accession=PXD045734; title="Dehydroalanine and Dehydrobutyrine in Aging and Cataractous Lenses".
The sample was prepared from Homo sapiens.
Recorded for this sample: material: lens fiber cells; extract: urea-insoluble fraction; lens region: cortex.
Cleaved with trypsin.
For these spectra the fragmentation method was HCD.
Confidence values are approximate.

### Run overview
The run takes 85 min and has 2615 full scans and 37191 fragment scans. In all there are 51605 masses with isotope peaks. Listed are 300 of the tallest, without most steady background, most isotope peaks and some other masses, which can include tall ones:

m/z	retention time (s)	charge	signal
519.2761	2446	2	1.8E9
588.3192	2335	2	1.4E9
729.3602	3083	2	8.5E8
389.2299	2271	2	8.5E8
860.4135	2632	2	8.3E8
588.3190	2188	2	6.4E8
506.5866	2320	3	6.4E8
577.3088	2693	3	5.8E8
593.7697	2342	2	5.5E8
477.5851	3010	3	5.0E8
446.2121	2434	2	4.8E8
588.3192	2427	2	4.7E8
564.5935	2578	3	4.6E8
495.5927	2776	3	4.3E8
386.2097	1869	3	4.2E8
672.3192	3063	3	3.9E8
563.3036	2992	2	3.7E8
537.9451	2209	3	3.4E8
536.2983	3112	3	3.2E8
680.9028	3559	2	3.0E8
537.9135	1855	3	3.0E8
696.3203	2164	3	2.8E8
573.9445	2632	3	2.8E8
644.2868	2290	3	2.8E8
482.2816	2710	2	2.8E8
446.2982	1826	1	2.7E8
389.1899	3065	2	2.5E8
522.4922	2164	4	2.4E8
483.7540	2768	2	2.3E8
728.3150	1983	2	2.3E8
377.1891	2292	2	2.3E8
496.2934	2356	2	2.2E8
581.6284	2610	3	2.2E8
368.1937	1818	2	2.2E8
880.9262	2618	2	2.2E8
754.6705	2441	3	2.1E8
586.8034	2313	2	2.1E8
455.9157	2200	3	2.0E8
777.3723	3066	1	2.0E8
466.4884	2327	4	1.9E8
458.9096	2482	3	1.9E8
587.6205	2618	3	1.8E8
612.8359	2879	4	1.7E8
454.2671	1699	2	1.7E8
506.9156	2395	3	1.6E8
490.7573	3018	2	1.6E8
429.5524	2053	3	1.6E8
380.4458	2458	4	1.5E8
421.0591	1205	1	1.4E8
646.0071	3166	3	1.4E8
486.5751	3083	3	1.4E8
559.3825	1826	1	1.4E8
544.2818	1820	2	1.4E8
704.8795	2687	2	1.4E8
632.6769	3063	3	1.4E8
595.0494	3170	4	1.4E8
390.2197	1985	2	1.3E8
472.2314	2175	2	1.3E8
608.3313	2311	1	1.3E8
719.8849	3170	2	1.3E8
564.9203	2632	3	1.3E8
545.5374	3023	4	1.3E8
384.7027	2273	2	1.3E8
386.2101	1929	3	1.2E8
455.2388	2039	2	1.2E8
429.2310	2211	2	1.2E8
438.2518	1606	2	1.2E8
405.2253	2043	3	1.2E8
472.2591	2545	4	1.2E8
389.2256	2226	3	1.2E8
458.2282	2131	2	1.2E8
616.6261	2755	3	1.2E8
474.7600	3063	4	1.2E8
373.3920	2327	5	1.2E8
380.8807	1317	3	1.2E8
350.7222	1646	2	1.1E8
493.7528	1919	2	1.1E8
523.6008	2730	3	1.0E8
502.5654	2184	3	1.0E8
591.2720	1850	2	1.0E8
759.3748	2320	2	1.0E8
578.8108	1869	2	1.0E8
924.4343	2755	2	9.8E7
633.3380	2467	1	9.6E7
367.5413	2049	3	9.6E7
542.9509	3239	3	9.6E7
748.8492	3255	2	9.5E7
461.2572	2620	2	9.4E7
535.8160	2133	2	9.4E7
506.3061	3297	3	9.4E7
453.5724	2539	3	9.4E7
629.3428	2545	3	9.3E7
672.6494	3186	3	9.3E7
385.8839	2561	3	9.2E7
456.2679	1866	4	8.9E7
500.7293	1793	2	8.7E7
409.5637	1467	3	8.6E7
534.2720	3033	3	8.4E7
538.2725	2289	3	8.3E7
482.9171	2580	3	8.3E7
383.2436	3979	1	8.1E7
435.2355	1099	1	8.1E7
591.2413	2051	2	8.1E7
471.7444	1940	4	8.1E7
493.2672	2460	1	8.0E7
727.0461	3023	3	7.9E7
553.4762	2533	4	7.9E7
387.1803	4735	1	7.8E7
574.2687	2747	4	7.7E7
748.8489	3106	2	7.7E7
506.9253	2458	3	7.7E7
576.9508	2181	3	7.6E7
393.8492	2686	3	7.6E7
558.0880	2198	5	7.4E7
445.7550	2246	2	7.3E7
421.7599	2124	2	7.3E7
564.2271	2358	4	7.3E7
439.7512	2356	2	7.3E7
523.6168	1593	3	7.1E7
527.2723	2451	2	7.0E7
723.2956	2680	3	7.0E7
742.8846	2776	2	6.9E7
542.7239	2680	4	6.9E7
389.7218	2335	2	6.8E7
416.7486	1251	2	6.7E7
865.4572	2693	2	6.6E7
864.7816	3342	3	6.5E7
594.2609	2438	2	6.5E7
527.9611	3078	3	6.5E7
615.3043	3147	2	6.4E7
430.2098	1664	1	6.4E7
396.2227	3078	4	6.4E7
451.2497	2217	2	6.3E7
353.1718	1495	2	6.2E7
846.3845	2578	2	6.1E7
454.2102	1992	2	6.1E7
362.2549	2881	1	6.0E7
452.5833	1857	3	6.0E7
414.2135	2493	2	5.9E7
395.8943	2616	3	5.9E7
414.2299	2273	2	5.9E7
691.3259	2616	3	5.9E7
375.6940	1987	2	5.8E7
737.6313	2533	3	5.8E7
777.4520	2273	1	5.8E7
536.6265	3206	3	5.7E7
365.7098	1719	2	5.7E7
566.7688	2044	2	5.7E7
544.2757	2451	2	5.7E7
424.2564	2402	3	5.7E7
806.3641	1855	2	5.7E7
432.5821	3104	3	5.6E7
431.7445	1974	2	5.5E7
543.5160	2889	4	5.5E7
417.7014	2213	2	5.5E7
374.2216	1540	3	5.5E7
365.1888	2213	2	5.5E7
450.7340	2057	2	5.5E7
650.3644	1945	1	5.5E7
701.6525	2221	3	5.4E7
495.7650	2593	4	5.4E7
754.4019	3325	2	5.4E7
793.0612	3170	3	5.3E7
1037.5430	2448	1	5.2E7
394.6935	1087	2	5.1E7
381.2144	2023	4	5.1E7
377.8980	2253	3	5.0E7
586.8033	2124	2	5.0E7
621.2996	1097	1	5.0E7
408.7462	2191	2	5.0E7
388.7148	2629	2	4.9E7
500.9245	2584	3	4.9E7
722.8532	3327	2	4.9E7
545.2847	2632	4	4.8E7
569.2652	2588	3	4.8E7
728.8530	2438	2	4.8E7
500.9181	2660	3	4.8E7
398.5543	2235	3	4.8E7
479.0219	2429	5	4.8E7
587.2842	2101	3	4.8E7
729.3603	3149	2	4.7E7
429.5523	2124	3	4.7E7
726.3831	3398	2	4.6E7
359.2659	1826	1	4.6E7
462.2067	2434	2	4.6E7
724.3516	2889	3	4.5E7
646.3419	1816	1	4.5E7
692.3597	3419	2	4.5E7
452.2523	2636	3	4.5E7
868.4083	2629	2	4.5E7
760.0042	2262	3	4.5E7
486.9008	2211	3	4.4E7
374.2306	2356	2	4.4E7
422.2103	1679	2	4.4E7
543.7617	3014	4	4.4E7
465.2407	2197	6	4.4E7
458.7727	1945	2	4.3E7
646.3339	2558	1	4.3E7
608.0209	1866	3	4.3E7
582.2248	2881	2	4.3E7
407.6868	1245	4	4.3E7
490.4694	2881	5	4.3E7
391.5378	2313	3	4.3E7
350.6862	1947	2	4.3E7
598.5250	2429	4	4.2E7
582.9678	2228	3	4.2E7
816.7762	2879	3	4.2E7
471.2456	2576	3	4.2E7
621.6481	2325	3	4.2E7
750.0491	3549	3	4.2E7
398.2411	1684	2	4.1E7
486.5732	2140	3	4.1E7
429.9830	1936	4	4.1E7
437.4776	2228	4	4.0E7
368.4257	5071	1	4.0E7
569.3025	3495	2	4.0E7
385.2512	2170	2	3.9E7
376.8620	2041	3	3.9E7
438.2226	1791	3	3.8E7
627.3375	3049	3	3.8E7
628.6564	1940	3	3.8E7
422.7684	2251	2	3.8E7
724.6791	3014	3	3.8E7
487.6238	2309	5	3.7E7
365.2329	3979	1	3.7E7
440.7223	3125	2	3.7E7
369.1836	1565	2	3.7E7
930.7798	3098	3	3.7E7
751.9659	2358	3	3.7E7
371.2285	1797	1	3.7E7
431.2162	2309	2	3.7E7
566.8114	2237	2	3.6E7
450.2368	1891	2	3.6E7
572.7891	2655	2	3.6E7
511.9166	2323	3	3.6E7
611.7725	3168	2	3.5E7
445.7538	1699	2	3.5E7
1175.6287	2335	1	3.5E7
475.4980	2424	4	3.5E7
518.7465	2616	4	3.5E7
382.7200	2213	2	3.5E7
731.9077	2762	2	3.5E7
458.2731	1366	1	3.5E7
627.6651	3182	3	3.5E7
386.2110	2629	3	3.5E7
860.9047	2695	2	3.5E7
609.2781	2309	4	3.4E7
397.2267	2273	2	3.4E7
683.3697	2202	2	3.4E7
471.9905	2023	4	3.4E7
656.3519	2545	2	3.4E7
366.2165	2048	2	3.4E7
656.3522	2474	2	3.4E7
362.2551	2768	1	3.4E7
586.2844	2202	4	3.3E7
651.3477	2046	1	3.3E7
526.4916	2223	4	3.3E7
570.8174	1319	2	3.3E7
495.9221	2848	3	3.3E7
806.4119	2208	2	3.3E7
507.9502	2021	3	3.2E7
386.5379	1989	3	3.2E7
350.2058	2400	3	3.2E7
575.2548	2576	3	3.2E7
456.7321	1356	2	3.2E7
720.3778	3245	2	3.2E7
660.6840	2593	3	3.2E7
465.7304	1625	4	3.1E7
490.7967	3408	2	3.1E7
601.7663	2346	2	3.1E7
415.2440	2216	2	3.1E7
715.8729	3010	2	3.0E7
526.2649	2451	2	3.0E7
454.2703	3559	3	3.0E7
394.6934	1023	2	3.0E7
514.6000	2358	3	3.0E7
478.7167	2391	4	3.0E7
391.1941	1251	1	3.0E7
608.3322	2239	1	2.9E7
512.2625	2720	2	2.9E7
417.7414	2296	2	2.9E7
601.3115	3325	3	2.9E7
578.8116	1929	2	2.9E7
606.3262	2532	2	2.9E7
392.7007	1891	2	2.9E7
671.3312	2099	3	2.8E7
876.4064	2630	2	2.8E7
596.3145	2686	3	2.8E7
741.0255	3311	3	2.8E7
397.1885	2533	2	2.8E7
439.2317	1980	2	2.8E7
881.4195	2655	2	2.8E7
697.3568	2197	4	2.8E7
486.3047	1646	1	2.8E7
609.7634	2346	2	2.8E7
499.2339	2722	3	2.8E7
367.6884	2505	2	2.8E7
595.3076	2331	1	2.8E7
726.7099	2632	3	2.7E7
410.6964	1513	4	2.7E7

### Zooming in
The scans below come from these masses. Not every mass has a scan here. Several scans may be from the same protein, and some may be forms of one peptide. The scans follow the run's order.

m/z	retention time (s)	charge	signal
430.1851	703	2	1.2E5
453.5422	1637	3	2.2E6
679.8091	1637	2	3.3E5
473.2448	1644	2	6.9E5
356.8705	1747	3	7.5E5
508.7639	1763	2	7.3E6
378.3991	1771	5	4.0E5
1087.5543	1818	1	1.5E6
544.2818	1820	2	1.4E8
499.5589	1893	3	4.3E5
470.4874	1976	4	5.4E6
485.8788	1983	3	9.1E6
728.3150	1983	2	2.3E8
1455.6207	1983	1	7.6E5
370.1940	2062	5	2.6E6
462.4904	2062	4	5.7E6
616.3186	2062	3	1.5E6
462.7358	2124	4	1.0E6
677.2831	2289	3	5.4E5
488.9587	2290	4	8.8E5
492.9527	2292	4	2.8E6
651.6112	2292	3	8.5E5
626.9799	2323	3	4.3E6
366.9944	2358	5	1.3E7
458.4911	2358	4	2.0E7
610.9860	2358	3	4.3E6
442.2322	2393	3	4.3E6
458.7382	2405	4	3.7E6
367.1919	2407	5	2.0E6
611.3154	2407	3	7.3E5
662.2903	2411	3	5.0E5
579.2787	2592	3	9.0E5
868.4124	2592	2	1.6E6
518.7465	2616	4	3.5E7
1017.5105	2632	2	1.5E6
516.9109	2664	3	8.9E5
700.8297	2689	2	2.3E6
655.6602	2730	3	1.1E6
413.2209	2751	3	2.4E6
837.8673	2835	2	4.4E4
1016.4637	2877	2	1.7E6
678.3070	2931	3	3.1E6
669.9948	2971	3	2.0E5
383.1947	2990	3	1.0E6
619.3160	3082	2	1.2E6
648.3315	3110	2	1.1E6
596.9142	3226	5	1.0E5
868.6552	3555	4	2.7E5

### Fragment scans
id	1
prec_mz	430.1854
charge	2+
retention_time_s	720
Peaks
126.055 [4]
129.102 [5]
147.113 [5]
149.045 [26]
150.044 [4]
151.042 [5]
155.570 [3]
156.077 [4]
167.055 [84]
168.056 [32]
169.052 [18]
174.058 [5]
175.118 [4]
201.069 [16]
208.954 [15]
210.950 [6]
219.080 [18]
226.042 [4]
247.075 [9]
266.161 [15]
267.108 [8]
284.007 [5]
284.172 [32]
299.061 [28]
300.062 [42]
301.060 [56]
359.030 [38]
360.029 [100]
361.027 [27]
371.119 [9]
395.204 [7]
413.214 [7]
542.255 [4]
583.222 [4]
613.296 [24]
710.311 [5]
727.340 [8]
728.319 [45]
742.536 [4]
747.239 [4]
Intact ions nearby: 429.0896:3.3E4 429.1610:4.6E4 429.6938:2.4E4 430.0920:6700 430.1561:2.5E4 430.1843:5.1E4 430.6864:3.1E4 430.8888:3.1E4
Peak assignments: 129.102 y1-H2O, 147.113 y1, 219.080 a2, 247.075 b2, 266.161 y2-H2O, 284.172 y2, 395.204 y3-H2O, 413.214 y3, 542.255 y4, 613.296 y5, 710.311 y6-H2O, 728.319 y6
Ranking:
1. MDAQ(deam)EHK - 99%
From: Beta-crystallin B1 (CRYBB1, P53674)

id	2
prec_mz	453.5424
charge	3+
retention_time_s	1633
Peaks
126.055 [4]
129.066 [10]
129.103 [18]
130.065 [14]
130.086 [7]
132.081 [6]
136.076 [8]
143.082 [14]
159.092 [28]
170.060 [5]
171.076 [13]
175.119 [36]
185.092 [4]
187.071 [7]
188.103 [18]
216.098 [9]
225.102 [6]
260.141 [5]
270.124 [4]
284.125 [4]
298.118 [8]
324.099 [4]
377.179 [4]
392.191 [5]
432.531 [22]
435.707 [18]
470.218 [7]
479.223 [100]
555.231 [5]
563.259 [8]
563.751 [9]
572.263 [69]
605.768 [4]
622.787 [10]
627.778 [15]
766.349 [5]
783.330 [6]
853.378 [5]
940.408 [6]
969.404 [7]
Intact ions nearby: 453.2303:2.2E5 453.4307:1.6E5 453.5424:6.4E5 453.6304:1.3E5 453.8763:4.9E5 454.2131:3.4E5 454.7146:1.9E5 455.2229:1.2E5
Peak assignments: 136.076 Imm-Y, 159.092 Imm-W, 175.119 y1, 188.103 a2, 216.098 b2, 377.179 y3, 392.191 y6^2, 435.707 y7^2, 470.218 y8-H2O^2, 479.223 y8^2, 563.259 y9-H2O^2, 563.751 y9-NH3^2, 572.263 y9^2, 622.787 y10^2, 766.349 y6-NH3, 853.378 y7-NH3, 940.408 y8-NH3
Ranking:
1. NTWSSSYRSDR - 99%
From: Beta-crystallin B1 (CRYBB1, P53674)

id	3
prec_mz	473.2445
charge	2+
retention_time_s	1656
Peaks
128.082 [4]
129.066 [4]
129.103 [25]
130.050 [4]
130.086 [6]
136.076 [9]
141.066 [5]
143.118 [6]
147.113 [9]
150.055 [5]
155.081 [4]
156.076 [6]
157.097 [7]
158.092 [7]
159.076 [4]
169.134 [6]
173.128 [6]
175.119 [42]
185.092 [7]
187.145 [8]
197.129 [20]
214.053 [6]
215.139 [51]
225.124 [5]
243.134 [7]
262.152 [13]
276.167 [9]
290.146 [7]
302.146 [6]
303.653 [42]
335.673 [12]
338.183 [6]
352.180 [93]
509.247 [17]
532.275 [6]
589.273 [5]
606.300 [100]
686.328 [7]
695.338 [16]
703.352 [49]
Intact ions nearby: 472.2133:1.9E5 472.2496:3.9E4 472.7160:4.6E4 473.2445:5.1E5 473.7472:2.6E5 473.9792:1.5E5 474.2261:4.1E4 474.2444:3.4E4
Peak assignments: 136.076 Imm-Y, 155.081 int PG, 158.092 y1-NH3, 175.119 y1, 215.139 a2, 225.124 b2-H2O, 243.134 b2, 303.653 y5^2, 338.183 y2, 352.180 y6^2, 509.247 y4, 589.273 y5-NH3, 606.300 y5, 686.328 y6-NH3, 703.352 y6
Ranking:
1. ELPPGNYR - 99%
From: Beta-crystallin B1 (CRYBB1, P53674)

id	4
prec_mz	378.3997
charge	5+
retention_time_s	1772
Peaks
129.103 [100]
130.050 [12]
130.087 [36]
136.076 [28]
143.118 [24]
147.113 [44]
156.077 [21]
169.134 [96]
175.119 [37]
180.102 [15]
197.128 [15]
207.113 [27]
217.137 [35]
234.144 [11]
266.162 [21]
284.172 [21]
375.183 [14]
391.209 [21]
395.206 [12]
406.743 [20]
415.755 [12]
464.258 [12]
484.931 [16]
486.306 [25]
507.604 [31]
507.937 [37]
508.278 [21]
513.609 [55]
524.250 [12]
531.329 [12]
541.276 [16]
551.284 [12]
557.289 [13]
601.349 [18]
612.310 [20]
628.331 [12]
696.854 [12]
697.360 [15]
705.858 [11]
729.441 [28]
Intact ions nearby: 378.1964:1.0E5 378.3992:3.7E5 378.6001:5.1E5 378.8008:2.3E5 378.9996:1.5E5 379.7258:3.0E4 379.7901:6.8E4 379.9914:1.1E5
Peak assignments: 129.103 y1-H2O, 130.087 y1-NH3, 143.118 a1, 147.113 y1, 207.113 y3^2, 266.162 y2-H2O, 284.172 y2, 391.209 int SFR, 395.206 b6^2, 524.250 y4-NH3, 541.276 y4, 612.310 y5
Ranking:
1. (cam)-LMSFRPIKMDAQEHK - 20%
2. LMSFRPIK(cam)MDAQEHK - 10%
3. LMSFRPIKMD(cam)AQEHK - 5%
From: Beta-crystallin B1 (CRYBB1, P53674), if the peptide is right

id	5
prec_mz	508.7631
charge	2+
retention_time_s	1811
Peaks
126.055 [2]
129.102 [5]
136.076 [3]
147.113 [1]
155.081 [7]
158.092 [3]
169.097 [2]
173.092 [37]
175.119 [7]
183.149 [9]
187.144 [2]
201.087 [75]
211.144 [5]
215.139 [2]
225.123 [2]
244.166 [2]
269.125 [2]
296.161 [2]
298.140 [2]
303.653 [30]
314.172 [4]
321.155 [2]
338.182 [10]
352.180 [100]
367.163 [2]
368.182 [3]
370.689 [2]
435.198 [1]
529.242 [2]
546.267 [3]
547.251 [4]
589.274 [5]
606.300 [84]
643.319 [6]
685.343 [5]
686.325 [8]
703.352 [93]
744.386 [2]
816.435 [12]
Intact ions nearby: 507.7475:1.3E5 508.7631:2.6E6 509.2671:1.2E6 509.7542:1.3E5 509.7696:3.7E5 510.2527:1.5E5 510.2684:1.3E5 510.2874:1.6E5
Against scan 3, this peptide measures about 71.04 Da heavier. The peaks in common include scan 3's y1, y2, y5, y5^2, y6 and y6^2. Shifted by that mass: scan 3's b2 to 314.172 (b3 here).
Peak assignments: 136.076 Imm-Y, 155.081 int PG, 158.092 y1-NH3, 173.092 a2, 175.119 y1, 183.149 int LP-CO, 201.087 b2, 211.144 int LP, 269.125 int PGN, 296.161 b3-H2O, 303.653 y5^2, 314.172 b3, 321.155 y2-NH3, 338.182 y2, 352.180 y6^2, 435.198 y3-NH3, 529.242 int PPGNY, 589.274 y5-NH3, 606.300 y5, 686.325 y6-NH3, 703.352 y6, 816.435 y7
Ranking:
1. AELPPGNYR - 99%
From: Beta-crystallin B1 (CRYBB1, P53674)

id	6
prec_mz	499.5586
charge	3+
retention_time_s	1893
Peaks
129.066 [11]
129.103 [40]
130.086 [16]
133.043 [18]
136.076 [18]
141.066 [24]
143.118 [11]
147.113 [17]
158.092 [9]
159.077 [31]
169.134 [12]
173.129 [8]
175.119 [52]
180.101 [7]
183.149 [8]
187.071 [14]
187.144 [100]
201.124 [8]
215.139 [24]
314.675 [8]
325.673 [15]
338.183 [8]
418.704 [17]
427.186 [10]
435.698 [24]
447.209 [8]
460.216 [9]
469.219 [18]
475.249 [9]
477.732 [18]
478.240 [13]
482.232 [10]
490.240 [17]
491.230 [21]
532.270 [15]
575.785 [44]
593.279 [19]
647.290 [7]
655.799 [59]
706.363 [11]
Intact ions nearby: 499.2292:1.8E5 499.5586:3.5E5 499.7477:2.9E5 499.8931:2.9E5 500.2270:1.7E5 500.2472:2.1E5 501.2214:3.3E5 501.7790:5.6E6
Peak assignments: 133.043 Imm-C(cam), 158.092 y1-NH3, 159.077 a2, 175.119 y1, 187.071 b2, 325.673 y5^2, 418.704 y7^2, 475.249 y8^2, 532.270 y9^2, 575.785 y10^2, 647.290 y11-NH3^2, 655.799 y11^2
Ranking:
1. GEC(cam)SNLADRGFDR - 99%
From: Beta-crystallin B1 (CRYBB1, P53674)

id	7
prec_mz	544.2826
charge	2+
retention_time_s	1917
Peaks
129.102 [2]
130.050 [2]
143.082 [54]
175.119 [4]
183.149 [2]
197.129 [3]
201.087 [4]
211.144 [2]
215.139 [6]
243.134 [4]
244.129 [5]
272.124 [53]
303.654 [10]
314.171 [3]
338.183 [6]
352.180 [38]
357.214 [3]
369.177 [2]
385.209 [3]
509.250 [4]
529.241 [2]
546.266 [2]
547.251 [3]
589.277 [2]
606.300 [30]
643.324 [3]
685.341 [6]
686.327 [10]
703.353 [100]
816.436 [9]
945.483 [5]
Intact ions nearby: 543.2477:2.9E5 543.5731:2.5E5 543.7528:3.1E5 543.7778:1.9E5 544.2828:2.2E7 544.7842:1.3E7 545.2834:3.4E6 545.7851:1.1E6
Compared with scan 5, the neutral mass is about 71.04 Da heavier. Shared peaks include that scan's y1, y2, y5, y5^2, y6, y6^2 and y7. Moved by the same mass: scan 5's b2 to 272.124 (b3 here), b3 to 385.209 (b4 here).
Peak assignments: 143.082 b2, 175.119 y1, 183.149 int LP-CO, 201.087 int AE, 211.144 int LP, 215.139 int EL-CO, 243.134 int EL, 244.129 a3, 272.124 b3, 303.654 y5^2, 314.171 int AEL, 338.183 y2, 352.180 y6^2, 357.214 a4, 385.209 b4, 509.250 y4, 529.241 int PPGNY, 589.277 y5-NH3, 606.300 y5, 686.327 y6-NH3, 703.353 y6, 816.436 y7, 945.483 y8
Ranking:
1. AAELPPGNYR - 99%
From: Beta-crystallin B1 (CRYBB1, P53674)

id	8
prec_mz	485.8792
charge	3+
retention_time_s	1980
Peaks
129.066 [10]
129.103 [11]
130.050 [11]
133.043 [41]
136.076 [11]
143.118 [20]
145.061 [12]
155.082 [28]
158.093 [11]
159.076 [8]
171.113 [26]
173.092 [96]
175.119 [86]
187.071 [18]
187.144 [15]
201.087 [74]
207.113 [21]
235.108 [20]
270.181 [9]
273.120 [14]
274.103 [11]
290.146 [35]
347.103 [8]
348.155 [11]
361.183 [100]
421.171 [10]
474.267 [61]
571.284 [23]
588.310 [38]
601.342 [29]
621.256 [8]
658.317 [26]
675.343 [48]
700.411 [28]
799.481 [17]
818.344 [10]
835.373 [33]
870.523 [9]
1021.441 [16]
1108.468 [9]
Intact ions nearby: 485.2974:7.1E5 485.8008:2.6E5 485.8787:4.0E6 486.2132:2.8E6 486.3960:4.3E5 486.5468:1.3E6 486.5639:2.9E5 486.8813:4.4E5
Peak assignments: 133.043 Imm-C(cam), 145.061 int SG, 158.093 y1-NH3, 159.076 int GE-CO, 173.092 a2, 175.119 y1, 187.071 int GE, 201.087 b2, 207.113 int FS-CO, 235.108 int FS, 273.120 y2-NH3, 274.103 int SGE, 290.146 y2, 347.103 int GEC(cam), 348.155 b3, 361.183 y3, 421.171 int EFSG, 474.267 y4, 571.284 y5-NH3, 588.310 y5, 621.256 b6, 658.317 y6-NH3, 675.343 y6, 818.344 y7-NH3, 835.373 y7, 1021.441 y9, 1108.468 y10
Ranking:
1. AEFSGEC(cam)SNLADR - 99%
From: Beta-crystallin B1 (CRYBB1, P53674)

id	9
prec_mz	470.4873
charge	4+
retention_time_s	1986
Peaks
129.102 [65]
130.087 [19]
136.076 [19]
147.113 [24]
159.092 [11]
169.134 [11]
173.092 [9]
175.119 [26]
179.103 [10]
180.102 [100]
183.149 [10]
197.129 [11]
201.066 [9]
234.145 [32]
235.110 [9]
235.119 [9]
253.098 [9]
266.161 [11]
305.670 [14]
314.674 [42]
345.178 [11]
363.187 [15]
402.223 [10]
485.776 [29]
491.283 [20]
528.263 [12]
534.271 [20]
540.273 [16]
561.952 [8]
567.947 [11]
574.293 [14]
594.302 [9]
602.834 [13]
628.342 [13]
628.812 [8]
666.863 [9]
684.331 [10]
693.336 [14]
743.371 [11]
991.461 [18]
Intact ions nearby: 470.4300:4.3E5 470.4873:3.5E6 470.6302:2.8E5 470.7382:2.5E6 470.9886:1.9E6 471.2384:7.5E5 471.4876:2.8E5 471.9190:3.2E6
Peak assignments: none made
Ranking: no reliable match

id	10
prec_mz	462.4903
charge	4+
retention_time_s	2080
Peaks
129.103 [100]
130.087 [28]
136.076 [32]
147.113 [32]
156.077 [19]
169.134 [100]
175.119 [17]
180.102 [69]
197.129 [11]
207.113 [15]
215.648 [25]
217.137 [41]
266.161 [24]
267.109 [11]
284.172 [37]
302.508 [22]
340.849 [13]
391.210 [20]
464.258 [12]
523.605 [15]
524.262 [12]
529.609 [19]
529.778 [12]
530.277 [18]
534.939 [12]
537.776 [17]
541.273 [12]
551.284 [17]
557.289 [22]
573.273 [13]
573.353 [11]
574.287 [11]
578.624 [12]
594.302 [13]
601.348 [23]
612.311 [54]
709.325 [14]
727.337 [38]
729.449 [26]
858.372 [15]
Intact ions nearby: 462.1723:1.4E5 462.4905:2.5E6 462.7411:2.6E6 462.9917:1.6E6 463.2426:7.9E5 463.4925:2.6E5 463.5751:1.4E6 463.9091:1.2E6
Peak assignments: 129.103 y1-H2O, 130.087 y1-NH3, 147.113 y1, 197.129 b2-CH4SO, 207.113 y3^2, 266.161 y2-H2O, 284.172 y2, 391.210 int SFR, 529.609 y13^3, 541.273 y4, 578.624 y14^3, 594.302 y5-H2O, 612.311 y5, 709.325 y6-H2O, 727.337 y6, 858.372 y7
Ranking:
1. LM(ox)SFRPIKMDAQEHK - 85%
2. LMSFRPIKM(ox)DAQEHK - 15%
From: Beta-crystallin B1 (CRYBB1, P53674)

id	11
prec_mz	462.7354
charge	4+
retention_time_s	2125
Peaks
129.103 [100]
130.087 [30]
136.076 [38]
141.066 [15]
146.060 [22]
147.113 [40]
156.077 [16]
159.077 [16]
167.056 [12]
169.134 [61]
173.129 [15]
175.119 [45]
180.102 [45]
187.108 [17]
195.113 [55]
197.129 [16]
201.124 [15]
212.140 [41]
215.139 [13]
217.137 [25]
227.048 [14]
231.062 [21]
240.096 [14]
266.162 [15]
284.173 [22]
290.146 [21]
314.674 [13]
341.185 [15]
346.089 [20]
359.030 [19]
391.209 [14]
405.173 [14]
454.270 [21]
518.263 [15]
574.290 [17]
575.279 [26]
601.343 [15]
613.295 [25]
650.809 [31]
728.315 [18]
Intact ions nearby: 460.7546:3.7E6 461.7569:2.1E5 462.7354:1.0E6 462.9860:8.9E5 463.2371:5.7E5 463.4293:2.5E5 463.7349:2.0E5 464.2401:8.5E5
Relative to scan 10, this peptide measures about 0.98 Da heavier. Recurring here: scan 10's y1 and y2. Shifted by that mass: scan 10's y5 to 613.295, y6 to 728.315.
Peak assignments: 129.103 y1-H2O, 130.087 y1-NH3, 147.113 y1, 217.137 a2, 266.162 y2-H2O, 284.173 y2, 613.295 y5, 728.315 y6
Ranking:
1. LMSFRPIKM(ox)DAQ(deam)EHK - 50%
2. LM(ox)SFRPIKMDAQ(deam)EHK - 10%
From: Beta-crystallin B1 (CRYBB1, P53674), if the peptide is right

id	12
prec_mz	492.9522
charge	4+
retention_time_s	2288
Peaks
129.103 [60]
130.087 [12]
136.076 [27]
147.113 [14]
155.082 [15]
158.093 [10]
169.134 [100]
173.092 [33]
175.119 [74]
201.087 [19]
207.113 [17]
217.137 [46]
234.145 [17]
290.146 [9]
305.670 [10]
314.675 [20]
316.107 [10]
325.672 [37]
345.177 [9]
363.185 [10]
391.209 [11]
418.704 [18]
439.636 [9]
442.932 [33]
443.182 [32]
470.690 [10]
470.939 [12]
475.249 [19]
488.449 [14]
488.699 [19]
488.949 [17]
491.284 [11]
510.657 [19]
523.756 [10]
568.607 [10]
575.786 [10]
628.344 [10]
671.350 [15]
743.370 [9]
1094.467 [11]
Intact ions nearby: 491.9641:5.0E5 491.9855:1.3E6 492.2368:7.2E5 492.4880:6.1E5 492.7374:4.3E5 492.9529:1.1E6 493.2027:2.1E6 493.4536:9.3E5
Peak assignments: 158.093 y1-NH3, 173.092 a2, 175.119 y1, 201.087 b2, 290.146 y2, 325.672 y5^2, 418.704 y7^2, 442.932 y15^4, 443.182 y15^4 isotope, 475.249 y8^2, 488.449 prec-H2O^4, 488.699 prec-NH3^4, 488.949 prec-NH3^4 isotope, 523.756 y9-NH3^2, 575.786 y10^2
Ranking:
1. AEFSGEC(cam)SNLADRGFDR with a calcium ion in place of two protons (+37.947 Da) (unlocalised) - 40%
From: Beta-crystallin B1 (CRYBB1, P53674), if the peptide is right

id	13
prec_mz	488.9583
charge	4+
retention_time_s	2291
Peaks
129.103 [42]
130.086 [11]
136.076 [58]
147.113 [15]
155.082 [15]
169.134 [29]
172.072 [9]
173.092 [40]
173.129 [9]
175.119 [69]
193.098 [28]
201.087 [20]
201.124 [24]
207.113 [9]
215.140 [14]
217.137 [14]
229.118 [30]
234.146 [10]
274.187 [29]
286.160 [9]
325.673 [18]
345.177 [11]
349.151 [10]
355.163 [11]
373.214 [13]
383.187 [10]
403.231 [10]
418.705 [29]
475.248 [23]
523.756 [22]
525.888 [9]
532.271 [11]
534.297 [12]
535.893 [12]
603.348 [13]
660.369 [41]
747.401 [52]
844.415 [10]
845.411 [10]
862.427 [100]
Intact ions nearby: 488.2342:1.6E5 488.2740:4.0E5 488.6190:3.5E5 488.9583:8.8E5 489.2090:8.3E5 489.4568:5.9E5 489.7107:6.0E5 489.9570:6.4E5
Compared with scan 6, this peptide measures about 456.15 Da heavier. Recurring here: that scan's y1, y5^2, y7^2, y8^2 and y9^2.
Peak assignments: 173.092 a2, 175.119 y1, 201.087 b2, 325.673 y5^2, 383.187 y6^2, 418.705 y7^2, 475.248 y8^2, 523.756 y9-NH3^2, 532.271 y9^2, 535.893 y14^3
Ranking:
1. AEFSGEC(cam)SNLADRGFDR with a sodium ion in place of a proton (+21.982 Da) (unlocalised) - 90%
From: Beta-crystallin B1 (CRYBB1, P53674)

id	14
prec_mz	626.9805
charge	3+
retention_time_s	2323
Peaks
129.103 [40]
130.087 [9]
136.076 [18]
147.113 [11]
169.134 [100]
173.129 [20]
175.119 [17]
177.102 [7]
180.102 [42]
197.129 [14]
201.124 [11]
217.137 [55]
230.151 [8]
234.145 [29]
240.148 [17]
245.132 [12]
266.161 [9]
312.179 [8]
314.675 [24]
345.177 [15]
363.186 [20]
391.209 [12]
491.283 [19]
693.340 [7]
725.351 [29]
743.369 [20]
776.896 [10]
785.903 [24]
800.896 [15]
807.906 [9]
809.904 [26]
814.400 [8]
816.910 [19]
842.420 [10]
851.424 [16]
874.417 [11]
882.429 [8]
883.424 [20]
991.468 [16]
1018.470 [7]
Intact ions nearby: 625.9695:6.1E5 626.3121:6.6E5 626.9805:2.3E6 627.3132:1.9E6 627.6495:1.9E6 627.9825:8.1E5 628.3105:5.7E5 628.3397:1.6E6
Peak assignments: 129.103 y1-H2O, 130.087 y1-NH3, 147.113 y1, 197.129 b2-CH4SO, 266.161 y2-H2O, 725.351 b12-NH3^2, 800.896 y13-H2O^2, 809.904 y13^2, 851.424 y14-CH4SO^2, 874.417 y14-H2O^2, 883.424 y14^2, 1018.470 y8
Ranking:
1. LM(ox)SFRPIKM(diox)DAQEHK - 30%
2. LMSFRP(ox)IKM(diox)DAQEHK - 5%
From: Beta-crystallin B1 (CRYBB1, P53674), if the peptide is right

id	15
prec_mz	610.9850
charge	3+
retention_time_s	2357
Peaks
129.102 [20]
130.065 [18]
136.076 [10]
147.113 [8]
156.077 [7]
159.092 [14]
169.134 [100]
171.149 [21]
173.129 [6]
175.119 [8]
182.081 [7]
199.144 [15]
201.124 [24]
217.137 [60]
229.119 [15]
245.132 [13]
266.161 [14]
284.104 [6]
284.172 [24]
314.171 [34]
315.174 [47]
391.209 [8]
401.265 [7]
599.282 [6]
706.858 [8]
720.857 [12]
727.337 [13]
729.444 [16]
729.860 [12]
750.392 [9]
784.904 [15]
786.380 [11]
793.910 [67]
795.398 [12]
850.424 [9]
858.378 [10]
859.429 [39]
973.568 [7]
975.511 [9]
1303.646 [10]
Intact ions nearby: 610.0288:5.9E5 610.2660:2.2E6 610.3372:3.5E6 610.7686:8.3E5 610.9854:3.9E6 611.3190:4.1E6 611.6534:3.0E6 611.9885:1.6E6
Relative to scan 10, this peptide measures about 16.00 Da lighter. Recurring here: that scan's y1, y2, y6 and y7.
Peak assignments: 129.102 y1-H2O, 147.113 y1, 217.137 a2, 245.132 b2, 266.161 y2-H2O, 284.172 y2, 391.209 int SFR, 727.337 y6, 750.392 y12^2, 784.904 y13-H2O^2, 793.910 y13^2, 850.424 y14-H2O^2, 858.378 y7, 859.429 y14^2, 973.568 b8
Ranking:
1. LMSFRPIKMDAQEHK - 99%
From: Beta-crystallin B1 (CRYBB1, P53674)

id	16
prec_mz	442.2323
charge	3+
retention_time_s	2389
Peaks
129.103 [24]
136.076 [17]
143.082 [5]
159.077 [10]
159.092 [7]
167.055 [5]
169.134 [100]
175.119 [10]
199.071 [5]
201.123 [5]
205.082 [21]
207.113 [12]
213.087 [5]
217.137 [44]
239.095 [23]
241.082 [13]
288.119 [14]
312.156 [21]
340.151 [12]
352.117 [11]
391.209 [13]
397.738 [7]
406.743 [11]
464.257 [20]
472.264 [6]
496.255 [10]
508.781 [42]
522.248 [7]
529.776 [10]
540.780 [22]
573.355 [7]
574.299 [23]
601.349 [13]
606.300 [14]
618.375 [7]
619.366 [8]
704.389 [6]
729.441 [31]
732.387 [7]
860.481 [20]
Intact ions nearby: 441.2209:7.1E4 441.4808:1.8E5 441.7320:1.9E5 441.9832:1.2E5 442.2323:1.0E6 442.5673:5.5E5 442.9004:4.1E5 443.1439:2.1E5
Relative to scan 15, the neutral mass is about 506.26 Da lighter. Moved by the same mass, divided by the ion's charge: scan 15's y7 to 352.117 (y3 here), y13^2 to 540.780 (y9^2 here), y14^2 to 606.300 (y10^2 here).
Peak assignments: 205.082 y2, 217.137 a2, 288.119 y3-CH4SO, 352.117 y3, 508.781 y9-CH4SO^2, 540.780 y9^2, 574.299 y10-CH4SO^2, 606.300 y10^2, 704.389 a6, 732.387 b6
Ranking:
1. LMSFRPIKM(ox)DA - 70%
From: Beta-crystallin B1 (CRYBB1, P53674), if the peptide is right

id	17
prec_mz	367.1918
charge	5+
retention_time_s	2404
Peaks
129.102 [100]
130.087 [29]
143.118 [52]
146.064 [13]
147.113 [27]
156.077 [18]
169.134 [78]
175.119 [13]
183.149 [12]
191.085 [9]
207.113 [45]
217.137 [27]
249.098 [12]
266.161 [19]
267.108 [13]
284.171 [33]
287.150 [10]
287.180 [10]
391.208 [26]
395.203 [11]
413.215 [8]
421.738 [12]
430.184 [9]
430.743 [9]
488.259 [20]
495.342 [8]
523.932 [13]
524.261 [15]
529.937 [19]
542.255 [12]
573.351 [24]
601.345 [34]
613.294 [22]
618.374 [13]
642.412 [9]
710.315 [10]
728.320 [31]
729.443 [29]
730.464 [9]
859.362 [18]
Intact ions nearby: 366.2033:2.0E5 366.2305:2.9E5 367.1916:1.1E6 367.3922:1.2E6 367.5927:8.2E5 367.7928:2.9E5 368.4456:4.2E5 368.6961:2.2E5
Relative to scan 15, this peptide measures about 0.99 Da heavier. Recurring here: scan 15's y1 and y2. Moved by the same mass: that scan's y6 to 728.320, y7 to 859.362.
Peak assignments: 129.102 y1-H2O, 130.087 y1-NH3, 147.113 y1, 207.113 y3^2, 217.137 a2, 266.161 y2-H2O, 284.171 y2, 391.208 int SFR, 395.203 y3-H2O, 413.215 y3, 430.184 y7^2, 488.259 int SFRP, 495.342 int RPIK, 529.937 y13^3, 542.255 y4, 613.294 y5, 710.315 y6-H2O, 728.320 y6, 859.362 y7
Ranking:
1. LMSFRPIKMDAQ(deam)EHK - 99%
From: Beta-crystallin B1 (CRYBB1, P53674)

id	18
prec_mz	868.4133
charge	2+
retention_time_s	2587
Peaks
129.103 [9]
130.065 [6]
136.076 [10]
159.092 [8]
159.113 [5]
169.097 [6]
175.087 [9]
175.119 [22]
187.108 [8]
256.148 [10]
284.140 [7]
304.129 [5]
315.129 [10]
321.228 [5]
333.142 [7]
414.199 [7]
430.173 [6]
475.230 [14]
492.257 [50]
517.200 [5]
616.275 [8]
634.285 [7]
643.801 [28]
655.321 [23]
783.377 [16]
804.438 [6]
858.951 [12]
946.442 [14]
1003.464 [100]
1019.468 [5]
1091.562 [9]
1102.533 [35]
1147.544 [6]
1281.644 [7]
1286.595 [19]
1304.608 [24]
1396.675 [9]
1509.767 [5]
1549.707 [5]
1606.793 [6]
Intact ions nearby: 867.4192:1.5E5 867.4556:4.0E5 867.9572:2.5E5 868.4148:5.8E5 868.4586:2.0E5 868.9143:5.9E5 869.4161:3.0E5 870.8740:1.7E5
Peak assignments: 136.076 Imm-Y, 159.092 Imm-W, 159.113 a2, 169.097 b2-H2O, 175.119 y1, 187.108 b2, 304.129 int TW(ox), 333.142 int SSGT, 414.199 b5-H2O, 475.230 y4-NH3, 492.257 y4, 616.275 b6-H2O, 634.285 b6, 655.321 y5, 783.377 y6, 946.442 y7, 1003.464 y8, 1102.533 y9, 1304.608 y10, 1549.707 y13
Ranking:
1. VSSGTW(ox)VGYQYPGYR - 90%
From: Beta-crystallin B1 (CRYBB1, P53674)

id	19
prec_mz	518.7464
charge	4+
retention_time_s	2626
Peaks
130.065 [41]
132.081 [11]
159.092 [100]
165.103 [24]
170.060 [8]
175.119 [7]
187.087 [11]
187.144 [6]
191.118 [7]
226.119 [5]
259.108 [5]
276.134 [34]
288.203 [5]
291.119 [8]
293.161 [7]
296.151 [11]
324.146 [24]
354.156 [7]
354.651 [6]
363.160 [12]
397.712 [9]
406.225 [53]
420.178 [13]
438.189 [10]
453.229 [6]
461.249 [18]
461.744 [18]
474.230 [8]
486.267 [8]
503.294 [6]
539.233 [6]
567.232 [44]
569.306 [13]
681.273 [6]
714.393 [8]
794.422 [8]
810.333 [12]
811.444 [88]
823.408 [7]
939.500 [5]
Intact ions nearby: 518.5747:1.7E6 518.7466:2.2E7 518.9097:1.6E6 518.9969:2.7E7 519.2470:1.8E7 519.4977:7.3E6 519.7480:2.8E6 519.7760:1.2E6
Peak assignments: none made
Ranking: unassigned

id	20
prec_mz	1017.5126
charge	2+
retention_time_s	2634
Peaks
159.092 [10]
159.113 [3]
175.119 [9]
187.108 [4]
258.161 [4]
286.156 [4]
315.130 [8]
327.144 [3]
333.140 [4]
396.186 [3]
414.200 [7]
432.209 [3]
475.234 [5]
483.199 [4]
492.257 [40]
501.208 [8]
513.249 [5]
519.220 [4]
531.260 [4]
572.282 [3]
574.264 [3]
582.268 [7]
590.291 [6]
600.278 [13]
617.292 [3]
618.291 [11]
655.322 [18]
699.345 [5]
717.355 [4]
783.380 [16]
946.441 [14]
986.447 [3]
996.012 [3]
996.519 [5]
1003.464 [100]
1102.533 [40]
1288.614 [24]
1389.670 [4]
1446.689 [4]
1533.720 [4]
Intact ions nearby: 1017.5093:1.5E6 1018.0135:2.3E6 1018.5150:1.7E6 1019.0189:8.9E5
Relative to scan 18, this peptide measures about 298.20 Da heavier. Recurring here: scan 18's y1, y4, y5, y6, y7, y8 and y9.
Peak assignments: 159.092 Imm-W, 159.113 a2, 175.119 y1, 187.108 b2, 258.161 int WV-CO, 286.156 int WV, 333.140 int SSGT, 475.234 y4-NH3, 492.257 y4, 655.322 y5, 783.380 y6, 946.441 y7, 986.447 y8-NH3, 1003.464 y8, 1102.533 y9, 1288.614 y10, 1389.670 y11, 1446.689 y12, 1533.720 y13
Ranking:
1. SVKVSSGTWVGYQYPGYR - 99%
From: Beta-crystallin B1 (CRYBB1, P53674)

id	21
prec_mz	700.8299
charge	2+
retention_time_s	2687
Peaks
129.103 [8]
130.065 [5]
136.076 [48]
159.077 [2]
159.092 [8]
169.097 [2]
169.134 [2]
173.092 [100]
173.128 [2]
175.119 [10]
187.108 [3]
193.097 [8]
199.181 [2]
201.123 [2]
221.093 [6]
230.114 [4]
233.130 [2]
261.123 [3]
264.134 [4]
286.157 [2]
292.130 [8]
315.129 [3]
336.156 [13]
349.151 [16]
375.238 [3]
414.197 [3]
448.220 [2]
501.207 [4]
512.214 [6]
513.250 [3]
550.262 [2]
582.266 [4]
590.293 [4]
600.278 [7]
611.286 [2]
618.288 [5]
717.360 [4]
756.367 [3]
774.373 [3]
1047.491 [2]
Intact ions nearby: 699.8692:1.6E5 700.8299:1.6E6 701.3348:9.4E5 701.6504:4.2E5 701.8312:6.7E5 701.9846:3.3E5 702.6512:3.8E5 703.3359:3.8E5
Peak assignments: 136.076 Imm-Y, 159.077 int GT, 159.092 Imm-W, 169.097 b2-H2O, 173.092 y2, 187.108 b2, 193.097 int GY-CO, 221.093 int GY, 233.130 int YP-CO, 261.123 int YP, 264.134 int YQ-CO, 286.157 int WV, 292.130 int YQ, 336.156 y3, 349.151 int GYQ, 414.197 b5-H2O, 448.220 int VGYQ, 512.214 int GYQY, 590.293 a6, 600.278 b6-H2O, 618.288 b6, 717.360 b7, 756.367 b8-H2O, 774.373 b8, 1047.491 b10-H2O
Ranking:
1. VSSGTWVGYQYPG - 99%
From: Beta-crystallin B1 (CRYBB1, P53674)

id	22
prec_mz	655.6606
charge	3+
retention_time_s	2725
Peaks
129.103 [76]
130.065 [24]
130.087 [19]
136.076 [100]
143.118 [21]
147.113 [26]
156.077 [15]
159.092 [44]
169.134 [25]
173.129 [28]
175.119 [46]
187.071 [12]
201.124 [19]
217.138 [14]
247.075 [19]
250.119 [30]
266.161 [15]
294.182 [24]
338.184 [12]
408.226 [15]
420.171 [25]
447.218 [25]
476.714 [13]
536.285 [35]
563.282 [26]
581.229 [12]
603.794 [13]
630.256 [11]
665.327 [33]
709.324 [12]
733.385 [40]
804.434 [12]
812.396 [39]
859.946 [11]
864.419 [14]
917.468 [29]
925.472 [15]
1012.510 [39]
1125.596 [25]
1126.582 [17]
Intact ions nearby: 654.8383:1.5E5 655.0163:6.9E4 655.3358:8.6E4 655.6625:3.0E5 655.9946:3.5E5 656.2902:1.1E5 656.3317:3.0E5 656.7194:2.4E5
Peak assignments: 129.103 y1-H2O, 130.087 y1-NH3, 147.113 y1, 247.075 b2, 294.182 y2, 408.226 y3, 536.285 y5, 665.327 y6, 812.396 y7, 859.946 y15^2, 917.468 y16^2, 925.472 y8, 1012.510 y9, 1125.596 y10
Ranking:
1. MDAQEHKISLFEGANFK - 99%
From: Beta-crystallin B1 (CRYBB1, P53674)

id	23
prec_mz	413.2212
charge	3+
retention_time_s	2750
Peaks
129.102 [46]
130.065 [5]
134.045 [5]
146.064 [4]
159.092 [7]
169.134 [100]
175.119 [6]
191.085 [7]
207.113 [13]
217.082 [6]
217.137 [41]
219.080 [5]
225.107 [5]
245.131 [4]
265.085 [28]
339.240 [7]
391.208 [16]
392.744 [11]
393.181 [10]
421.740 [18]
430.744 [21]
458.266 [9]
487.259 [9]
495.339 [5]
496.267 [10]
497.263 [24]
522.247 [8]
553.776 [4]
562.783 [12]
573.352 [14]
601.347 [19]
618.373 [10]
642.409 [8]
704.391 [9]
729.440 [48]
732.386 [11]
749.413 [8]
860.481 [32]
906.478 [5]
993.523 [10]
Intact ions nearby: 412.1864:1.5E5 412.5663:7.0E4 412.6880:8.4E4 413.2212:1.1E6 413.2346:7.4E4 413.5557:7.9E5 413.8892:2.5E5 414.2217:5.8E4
Compared with scan 15, the neutral mass is about 593.29 Da lighter. Shared peaks include scan 15's b2. Moved by the same mass, divided by the ion's charge: that scan's y6 to 134.045 (y1 here), y7 to 265.085 (y2 here), y13^2 to 497.263 (y8^2 here), y14^2 to 562.783 (y9^2 here).
Peak assignments: 134.045 y1, 217.137 a2, 245.131 b2, 265.085 y2, 339.240 int PIK, 391.208 int SFR, 393.181 y3, 495.339 int RPIK, 497.263 y8^2, 522.247 int MSFR, 553.776 y9-H2O^2, 562.783 y9^2, 704.391 a6, 732.386 b6, 906.478 y7, 993.523 y8
Ranking:
1. LMSFRPIKMD - 99%
From: Beta-crystallin B1 (CRYBB1, P53674)

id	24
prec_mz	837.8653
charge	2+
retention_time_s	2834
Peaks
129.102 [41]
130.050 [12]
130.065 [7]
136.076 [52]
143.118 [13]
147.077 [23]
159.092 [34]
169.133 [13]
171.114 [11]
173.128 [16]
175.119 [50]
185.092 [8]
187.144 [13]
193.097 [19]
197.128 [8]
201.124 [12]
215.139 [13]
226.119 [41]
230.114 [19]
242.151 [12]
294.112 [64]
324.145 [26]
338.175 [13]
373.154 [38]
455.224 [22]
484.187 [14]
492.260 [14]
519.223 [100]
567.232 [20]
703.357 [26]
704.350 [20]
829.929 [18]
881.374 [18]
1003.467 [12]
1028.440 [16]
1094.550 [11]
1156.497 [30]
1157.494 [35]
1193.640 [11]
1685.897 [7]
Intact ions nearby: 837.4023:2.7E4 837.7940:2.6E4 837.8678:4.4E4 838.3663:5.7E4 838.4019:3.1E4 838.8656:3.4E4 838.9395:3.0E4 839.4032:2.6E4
Peak assignments: 130.050 y1-NH3, 147.077 y1, 159.092 Imm-W, 230.114 y2-CH4SO, 294.112 y2, 324.145 b2, 373.154 int EWG, 455.224 y4-CH4SO, 519.223 y4, 567.232 b4, 881.374 b7, 1028.440 b8, 1156.497 b9, 1157.494 b9 isotope
Ranking:
1. HWNEWGAFQPQM(ox)Q - 99%
From: Beta-crystallin B1 (CRYBB1, P53674)

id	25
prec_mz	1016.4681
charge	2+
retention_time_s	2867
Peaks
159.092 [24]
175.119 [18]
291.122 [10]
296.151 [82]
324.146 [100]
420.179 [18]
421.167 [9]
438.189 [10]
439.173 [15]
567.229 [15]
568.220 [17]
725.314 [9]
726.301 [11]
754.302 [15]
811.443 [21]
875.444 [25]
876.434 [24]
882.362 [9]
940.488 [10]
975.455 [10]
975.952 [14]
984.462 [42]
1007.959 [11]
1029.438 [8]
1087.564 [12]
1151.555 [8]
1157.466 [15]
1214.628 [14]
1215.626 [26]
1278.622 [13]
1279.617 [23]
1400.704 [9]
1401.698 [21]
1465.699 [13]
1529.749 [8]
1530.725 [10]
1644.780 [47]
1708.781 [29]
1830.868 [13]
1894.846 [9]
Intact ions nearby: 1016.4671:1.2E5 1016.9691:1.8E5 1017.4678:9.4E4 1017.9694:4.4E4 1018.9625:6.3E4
Peak assignments: 159.092 Imm-W, 175.119 y1, 296.151 a2, 324.146 b2, 420.179 b3-H2O, 421.167 b3-NH3, 438.189 b3, 567.229 b4, 811.443 y7-CH4SO, 875.444 y7, 940.488 y8-CH4SO, 984.462 prec-CH4SO^2, 1007.959 prec-NH3^2, 1151.555 y9, 1279.617 y11, 1401.698 y12-CH4SO, 1465.699 y12, 1644.780 y14-CH4SO, 1708.781 y14, 1830.868 y15-CH4SO, 1894.846 y15
Ranking:
1. HWNEWGAFQ(deam)PQM(ox)QSLR - 50%
2. HWN(deam)EWGAFQPQM(ox)QSLR - 10%
3. HWNEWGAFQ(deam)P(ox)QMQSLR - 5%
From: Beta-crystallin B1 (CRYBB1, P53674), if the peptide is right

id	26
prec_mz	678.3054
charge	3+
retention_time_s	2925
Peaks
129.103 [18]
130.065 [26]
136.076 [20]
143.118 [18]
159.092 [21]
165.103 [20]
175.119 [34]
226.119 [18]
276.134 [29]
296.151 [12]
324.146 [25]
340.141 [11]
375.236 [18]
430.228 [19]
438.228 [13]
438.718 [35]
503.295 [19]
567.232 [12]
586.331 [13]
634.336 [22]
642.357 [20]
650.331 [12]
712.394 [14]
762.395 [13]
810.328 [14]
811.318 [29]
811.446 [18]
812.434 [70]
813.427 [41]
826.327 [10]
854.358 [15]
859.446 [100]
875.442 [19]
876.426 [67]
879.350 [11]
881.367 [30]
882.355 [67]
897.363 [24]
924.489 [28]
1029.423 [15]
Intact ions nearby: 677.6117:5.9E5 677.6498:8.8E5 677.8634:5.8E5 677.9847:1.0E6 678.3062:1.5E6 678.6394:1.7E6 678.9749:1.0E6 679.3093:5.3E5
Peak assignments: 159.092 Imm-W, 175.119 y1, 276.134 int GAF, 296.151 a2, 324.146 b2, 375.236 y3, 438.718 y7^2, 503.295 y4, 586.331 y5-CH4SO, 650.331 y5, 811.318 b6, 812.434 y7-CH4SO, 854.358 a7, 876.426 y7, 882.355 b7, 1029.423 b8
Ranking:
1. HWN(deam)EWGAFQPQ(deam)M(ox)QSLR - 30%
2. HWNEWGAFQ(deam)PQ(deam)M(ox)QSLR - 5%
From: Beta-crystallin B1 (CRYBB1, P53674), if the peptide is right

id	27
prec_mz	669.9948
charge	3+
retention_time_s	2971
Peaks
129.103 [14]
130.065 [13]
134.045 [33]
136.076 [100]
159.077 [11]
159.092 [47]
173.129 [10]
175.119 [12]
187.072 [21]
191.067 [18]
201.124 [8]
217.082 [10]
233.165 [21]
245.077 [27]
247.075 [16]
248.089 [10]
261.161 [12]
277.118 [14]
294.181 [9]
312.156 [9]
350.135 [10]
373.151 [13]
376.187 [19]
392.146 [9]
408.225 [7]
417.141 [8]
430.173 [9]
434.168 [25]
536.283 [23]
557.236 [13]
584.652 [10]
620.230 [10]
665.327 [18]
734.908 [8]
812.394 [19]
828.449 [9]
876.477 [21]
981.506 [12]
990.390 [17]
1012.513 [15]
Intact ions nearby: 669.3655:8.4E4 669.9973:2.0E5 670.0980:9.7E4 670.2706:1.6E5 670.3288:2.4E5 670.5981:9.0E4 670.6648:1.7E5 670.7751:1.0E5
Peak assignments: 129.103 y1-H2O, 247.075 b2, 294.181 y2, 408.225 y3, 536.283 y5, 665.327 y6, 812.394 y7, 1012.513 y9
Ranking:
1. MDAQEHK(carb)ISLFEGANFK - 40%
From: Beta-crystallin B1 (CRYBB1, P53674), if the peptide is right

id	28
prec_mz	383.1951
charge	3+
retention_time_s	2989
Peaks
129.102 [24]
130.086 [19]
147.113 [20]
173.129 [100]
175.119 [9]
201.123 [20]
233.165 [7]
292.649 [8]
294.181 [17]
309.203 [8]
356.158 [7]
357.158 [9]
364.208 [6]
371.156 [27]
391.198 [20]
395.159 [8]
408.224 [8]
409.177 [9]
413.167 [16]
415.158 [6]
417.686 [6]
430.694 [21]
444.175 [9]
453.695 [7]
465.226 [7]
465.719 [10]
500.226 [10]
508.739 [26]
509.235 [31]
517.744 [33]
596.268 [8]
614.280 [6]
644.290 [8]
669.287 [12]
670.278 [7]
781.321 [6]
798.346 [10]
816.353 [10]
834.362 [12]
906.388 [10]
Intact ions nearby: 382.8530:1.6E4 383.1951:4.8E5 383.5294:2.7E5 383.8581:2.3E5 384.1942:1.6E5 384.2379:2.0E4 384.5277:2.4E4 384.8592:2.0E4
Relative to scan 22, this peptide measures about 817.40 Da lighter. Recurring here: that scan's y1, y2 and y3.
Peak assignments: 129.102 y1-H2O, 130.086 y1-NH3, 147.113 y1, 173.129 a2, 201.123 b2, 294.181 y2, 391.198 y3-NH3, 408.224 y3, 409.177 y7-NH3^2, 417.686 y7^2, 465.226 y8-H2O^2, 465.719 y8-NH3^2, 508.739 y9-H2O^2, 509.235 y9-NH3^2, 517.744 y9^2, 669.287 y6-H2O, 670.278 y6-NH3, 816.353 y7-H2O, 834.362 y7
Ranking:
1. ISLFEGANFK + a sodium ion in place of a proton (+21.982 Da) (site open) - 90%
From: Beta-crystallin B1 (CRYBB1, P53674)

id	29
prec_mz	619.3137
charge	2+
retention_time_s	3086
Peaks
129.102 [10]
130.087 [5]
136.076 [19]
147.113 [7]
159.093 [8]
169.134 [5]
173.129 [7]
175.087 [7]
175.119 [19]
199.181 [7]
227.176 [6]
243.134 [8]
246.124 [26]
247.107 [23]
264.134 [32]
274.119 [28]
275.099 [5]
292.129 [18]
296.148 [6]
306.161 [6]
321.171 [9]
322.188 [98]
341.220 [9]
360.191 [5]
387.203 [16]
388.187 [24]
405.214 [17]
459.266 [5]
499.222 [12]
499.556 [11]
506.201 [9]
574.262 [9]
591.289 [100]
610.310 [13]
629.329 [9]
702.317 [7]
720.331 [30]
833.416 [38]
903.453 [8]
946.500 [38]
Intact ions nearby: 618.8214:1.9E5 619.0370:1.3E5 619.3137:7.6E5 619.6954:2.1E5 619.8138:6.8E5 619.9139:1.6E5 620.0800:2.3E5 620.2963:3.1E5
Peak assignments: 136.076 Imm-Y, 175.119 y1, 199.181 int LL-CO, 227.176 int LL, 243.134 int LE, 264.134 a2, 274.119 b2-H2O, 275.099 b2-NH3, 292.129 b2, 296.148 y5^2, 322.188 y2, 387.203 b3-H2O, 388.187 b3-NH3, 405.214 b3, 574.262 y5-NH3, 591.289 y5, 610.310 prec-H2O^2, 629.329 b5-H2O, 702.317 y6-H2O, 720.331 y6, 833.416 y7, 946.500 y8
Ranking:
1. QYLLEPGDFR - 99%
From: Beta-crystallin B1 (CRYBB1, P53674)

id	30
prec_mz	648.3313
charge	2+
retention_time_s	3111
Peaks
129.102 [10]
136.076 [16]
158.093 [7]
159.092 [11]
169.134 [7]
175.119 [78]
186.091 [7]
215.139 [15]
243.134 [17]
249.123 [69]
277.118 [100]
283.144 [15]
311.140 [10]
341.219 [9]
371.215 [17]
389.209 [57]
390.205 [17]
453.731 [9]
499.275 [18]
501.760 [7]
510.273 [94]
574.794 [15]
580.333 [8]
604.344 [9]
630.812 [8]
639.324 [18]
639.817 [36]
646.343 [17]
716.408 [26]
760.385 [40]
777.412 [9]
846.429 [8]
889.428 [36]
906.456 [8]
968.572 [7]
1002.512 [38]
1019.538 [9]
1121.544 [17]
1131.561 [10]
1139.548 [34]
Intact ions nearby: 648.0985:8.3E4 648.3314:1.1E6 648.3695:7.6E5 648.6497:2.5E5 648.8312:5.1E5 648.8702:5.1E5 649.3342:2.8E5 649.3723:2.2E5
Peak assignments: 158.093 y1-NH3, 175.119 y1, 215.139 int EL-CO, 243.134 int EL, 249.123 a2, 277.118 b2, 371.215 y3-NH3, 389.209 y6^2, 390.205 b3, 453.731 y7^2, 499.275 y4-NH3, 501.760 y8-NH3^2, 510.273 y8^2, 574.794 y9^2, 639.324 prec-H2O^2, 639.817 prec-NH3^2, 646.343 y5-NH3, 760.385 y6-NH3, 777.412 y6, 889.428 y7-NH3, 906.456 y7, 1002.512 y8-NH3, 1019.538 y8, 1121.544 b9, 1131.561 y9-NH3
Ranking:
1. FELENFQGRR - 99%
From: Beta-crystallin B1 (CRYBB1, P53674)

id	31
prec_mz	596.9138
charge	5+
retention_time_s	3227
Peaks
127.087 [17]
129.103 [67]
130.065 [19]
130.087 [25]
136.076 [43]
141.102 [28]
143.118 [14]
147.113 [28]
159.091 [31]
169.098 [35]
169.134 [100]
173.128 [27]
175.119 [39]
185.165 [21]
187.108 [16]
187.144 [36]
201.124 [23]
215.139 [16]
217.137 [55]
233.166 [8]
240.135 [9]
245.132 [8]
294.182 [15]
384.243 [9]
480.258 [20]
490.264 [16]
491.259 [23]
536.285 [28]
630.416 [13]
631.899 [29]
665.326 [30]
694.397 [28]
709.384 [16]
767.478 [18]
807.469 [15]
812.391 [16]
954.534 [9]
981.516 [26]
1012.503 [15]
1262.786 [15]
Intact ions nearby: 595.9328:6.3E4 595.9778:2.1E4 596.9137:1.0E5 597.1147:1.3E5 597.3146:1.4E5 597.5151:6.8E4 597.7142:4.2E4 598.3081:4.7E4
Peak assignments: 129.103 y1-H2O, 130.087 y1-NH3, 147.113 y1, 217.137 a2, 240.135 y4^2, 245.132 b2, 294.182 y2, 536.285 y5, 665.326 y6, 812.391 y7, 1012.503 y9
Ranking:
1. LMSFRPIK(carb)MDAQEHKISLFEGANFK - 25%
2. LMSFRPIKMDAQEHK(carb)ISLFEGANFK - 5%
From: Beta-crystallin B1 (CRYBB1, P53674), if the peptide is right

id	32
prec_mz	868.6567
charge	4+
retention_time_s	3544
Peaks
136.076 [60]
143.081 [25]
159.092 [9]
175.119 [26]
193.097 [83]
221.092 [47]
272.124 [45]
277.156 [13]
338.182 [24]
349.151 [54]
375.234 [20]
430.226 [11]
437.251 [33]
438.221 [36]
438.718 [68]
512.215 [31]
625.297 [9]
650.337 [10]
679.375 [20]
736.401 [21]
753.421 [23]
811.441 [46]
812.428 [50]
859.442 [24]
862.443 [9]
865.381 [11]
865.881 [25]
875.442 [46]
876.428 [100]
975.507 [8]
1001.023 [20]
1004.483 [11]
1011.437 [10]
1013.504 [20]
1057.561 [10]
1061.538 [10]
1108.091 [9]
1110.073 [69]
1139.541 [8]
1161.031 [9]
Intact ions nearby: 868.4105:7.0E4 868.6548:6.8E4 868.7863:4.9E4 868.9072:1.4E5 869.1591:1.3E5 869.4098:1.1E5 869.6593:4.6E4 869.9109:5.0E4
Peak assignments: 136.076 Imm-Y, 159.092 Imm-W, 175.119 y1, 193.097 a2, 221.092 b2, 277.156 int YL, 349.151 b3, 375.234 y3, 438.718 y7^2, 512.215 b4, 625.297 b5, 650.337 y5, 812.428 y7-CH4SO, 876.428 y7, 1004.483 y8, 1161.031 b19^2
Ranking:
1. GYQYLLEPGDFRHWN(deam)EWGAFQPQ(deam)M(ox)QSLR - 30%
2. GYQYLLEPGDFRHWN(deam)EWGAFQ(deam)PQM(ox)QSLR - 20%
3. GYQYLLEPGDFRHWN(deam)EWGAFQPQM(ox)Q(deam)SLR - 15%
4. GYQYLLEPGDFRHWN(deam)EWGAFQPQM(ox)QSLR picked at isotope +1 - 5%
From: Beta-crystallin B1 (CRYBB1, P53674), if the peptide is right

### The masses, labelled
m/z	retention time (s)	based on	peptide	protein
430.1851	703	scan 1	MDAQ(deam)EHK	CRYBB1
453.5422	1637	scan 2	NTWSSSYRSDR	CRYBB1
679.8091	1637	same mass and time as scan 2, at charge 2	NTWSSSYRSDR	CRYBB1
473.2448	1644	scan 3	ELPPGNYR	CRYBB1
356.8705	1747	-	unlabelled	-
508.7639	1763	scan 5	AELPPGNYR	CRYBB1
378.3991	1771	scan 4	(cam)-LMSFRPIKMDAQEHK (only a guess)	CRYBB1, if the peptide is right
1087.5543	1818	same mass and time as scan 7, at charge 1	AAELPPGNYR	CRYBB1
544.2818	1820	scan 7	AAELPPGNYR	CRYBB1
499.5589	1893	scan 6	GEC(cam)SNLADRGFDR	CRYBB1
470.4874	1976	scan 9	unlabelled	-
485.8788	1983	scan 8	AEFSGEC(cam)SNLADR	CRYBB1
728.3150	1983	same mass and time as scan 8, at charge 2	AEFSGEC(cam)SNLADR	CRYBB1
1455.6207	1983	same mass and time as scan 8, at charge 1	AEFSGEC(cam)SNLADR	CRYBB1
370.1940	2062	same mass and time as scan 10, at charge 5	LM(ox)SFRPIKMDAQEHK (site uncertain)	CRYBB1
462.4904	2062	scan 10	LM(ox)SFRPIKMDAQEHK (site uncertain)	CRYBB1
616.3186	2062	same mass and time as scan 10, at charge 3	LM(ox)SFRPIKMDAQEHK (site uncertain)	CRYBB1
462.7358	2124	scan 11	LMSFRPIKM(ox)DAQ(deam)EHK (uncertain)	CRYBB1, if the peptide is right
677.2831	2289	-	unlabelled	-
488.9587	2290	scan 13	AEFSGEC(cam)SNLADRGFDR plus a sodium ion in place of a proton (+21.982 Da), site not determined	CRYBB1
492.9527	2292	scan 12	AEFSGEC(cam)SNLADRGFDR with a calcium ion in place of two protons (+37.947 Da) (unlocalised) (only a guess)	CRYBB1, if the peptide is right
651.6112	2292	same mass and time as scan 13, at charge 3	AEFSGEC(cam)SNLADRGFDR, carrying a sodium ion in place of a proton (+21.982 Da) at an undetermined site	CRYBB1
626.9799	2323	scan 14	LM(ox)SFRPIKM(diox)DAQEHK (only a guess)	CRYBB1, if the peptide is right
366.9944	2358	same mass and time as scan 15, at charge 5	LMSFRPIKMDAQEHK	CRYBB1
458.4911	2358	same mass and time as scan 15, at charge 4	LMSFRPIKMDAQEHK	CRYBB1
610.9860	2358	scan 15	LMSFRPIKMDAQEHK	CRYBB1
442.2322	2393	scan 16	LMSFRPIKM(ox)DA (uncertain)	CRYBB1, if the peptide is right
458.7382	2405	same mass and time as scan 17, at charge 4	LMSFRPIKMDAQ(deam)EHK	CRYBB1
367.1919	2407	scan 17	LMSFRPIKMDAQ(deam)EHK	CRYBB1
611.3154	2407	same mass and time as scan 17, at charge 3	LMSFRPIKMDAQ(deam)EHK	CRYBB1
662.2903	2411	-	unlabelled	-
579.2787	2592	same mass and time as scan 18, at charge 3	VSSGTW(ox)VGYQYPGYR	CRYBB1
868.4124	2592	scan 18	VSSGTW(ox)VGYQYPGYR	CRYBB1
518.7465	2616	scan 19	unlabelled	-
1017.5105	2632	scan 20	SVKVSSGTWVGYQYPGYR	CRYBB1
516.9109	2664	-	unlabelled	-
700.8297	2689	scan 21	VSSGTWVGYQYPG	CRYBB1
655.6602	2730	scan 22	MDAQEHKISLFEGANFK	CRYBB1
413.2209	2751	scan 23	LMSFRPIKMD	CRYBB1
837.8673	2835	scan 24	HWNEWGAFQPQM(ox)Q	CRYBB1
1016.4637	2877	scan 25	HWNEWGAFQ(deam)PQM(ox)QSLR (uncertain)	CRYBB1, if the peptide is right
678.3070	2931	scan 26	HWN(deam)EWGAFQPQ(deam)M(ox)QSLR (only a guess)	CRYBB1, if the peptide is right
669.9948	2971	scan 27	MDAQEHK(carb)ISLFEGANFK (only a guess)	CRYBB1, if the peptide is right
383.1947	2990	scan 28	ISLFEGANFK with a sodium ion in place of a proton (+21.982 Da) (unlocalised)	CRYBB1
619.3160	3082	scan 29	QYLLEPGDFR	CRYBB1
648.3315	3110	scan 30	FELENFQGRR	CRYBB1
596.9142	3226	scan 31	LMSFRPIK(carb)MDAQEHKISLFEGANFK (only a guess)	CRYBB1, if the peptide is right
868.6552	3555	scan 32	GYQYLLEPGDFRHWN(deam)EWGAFQPQ(deam)M(ox)QSLR (only a guess)	CRYBB1, if the peptide is right

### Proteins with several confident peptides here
- Scans 1, 2, 3, 5, 6, 7, 8, 10, 13, 15, 17, 18, 20, 21, 22, 23, 24, 28, 29 and 30: 18 peptides of Beta-crystallin B1 (CRYBB1, P53674). These scans cover residues 51-60, 64-90, 125-160, 185-202 and 205-227 of its 252 residues. Scans 4, 11, 12, 14, 16, 25, 26, 27, 31 and 32 may belong here too.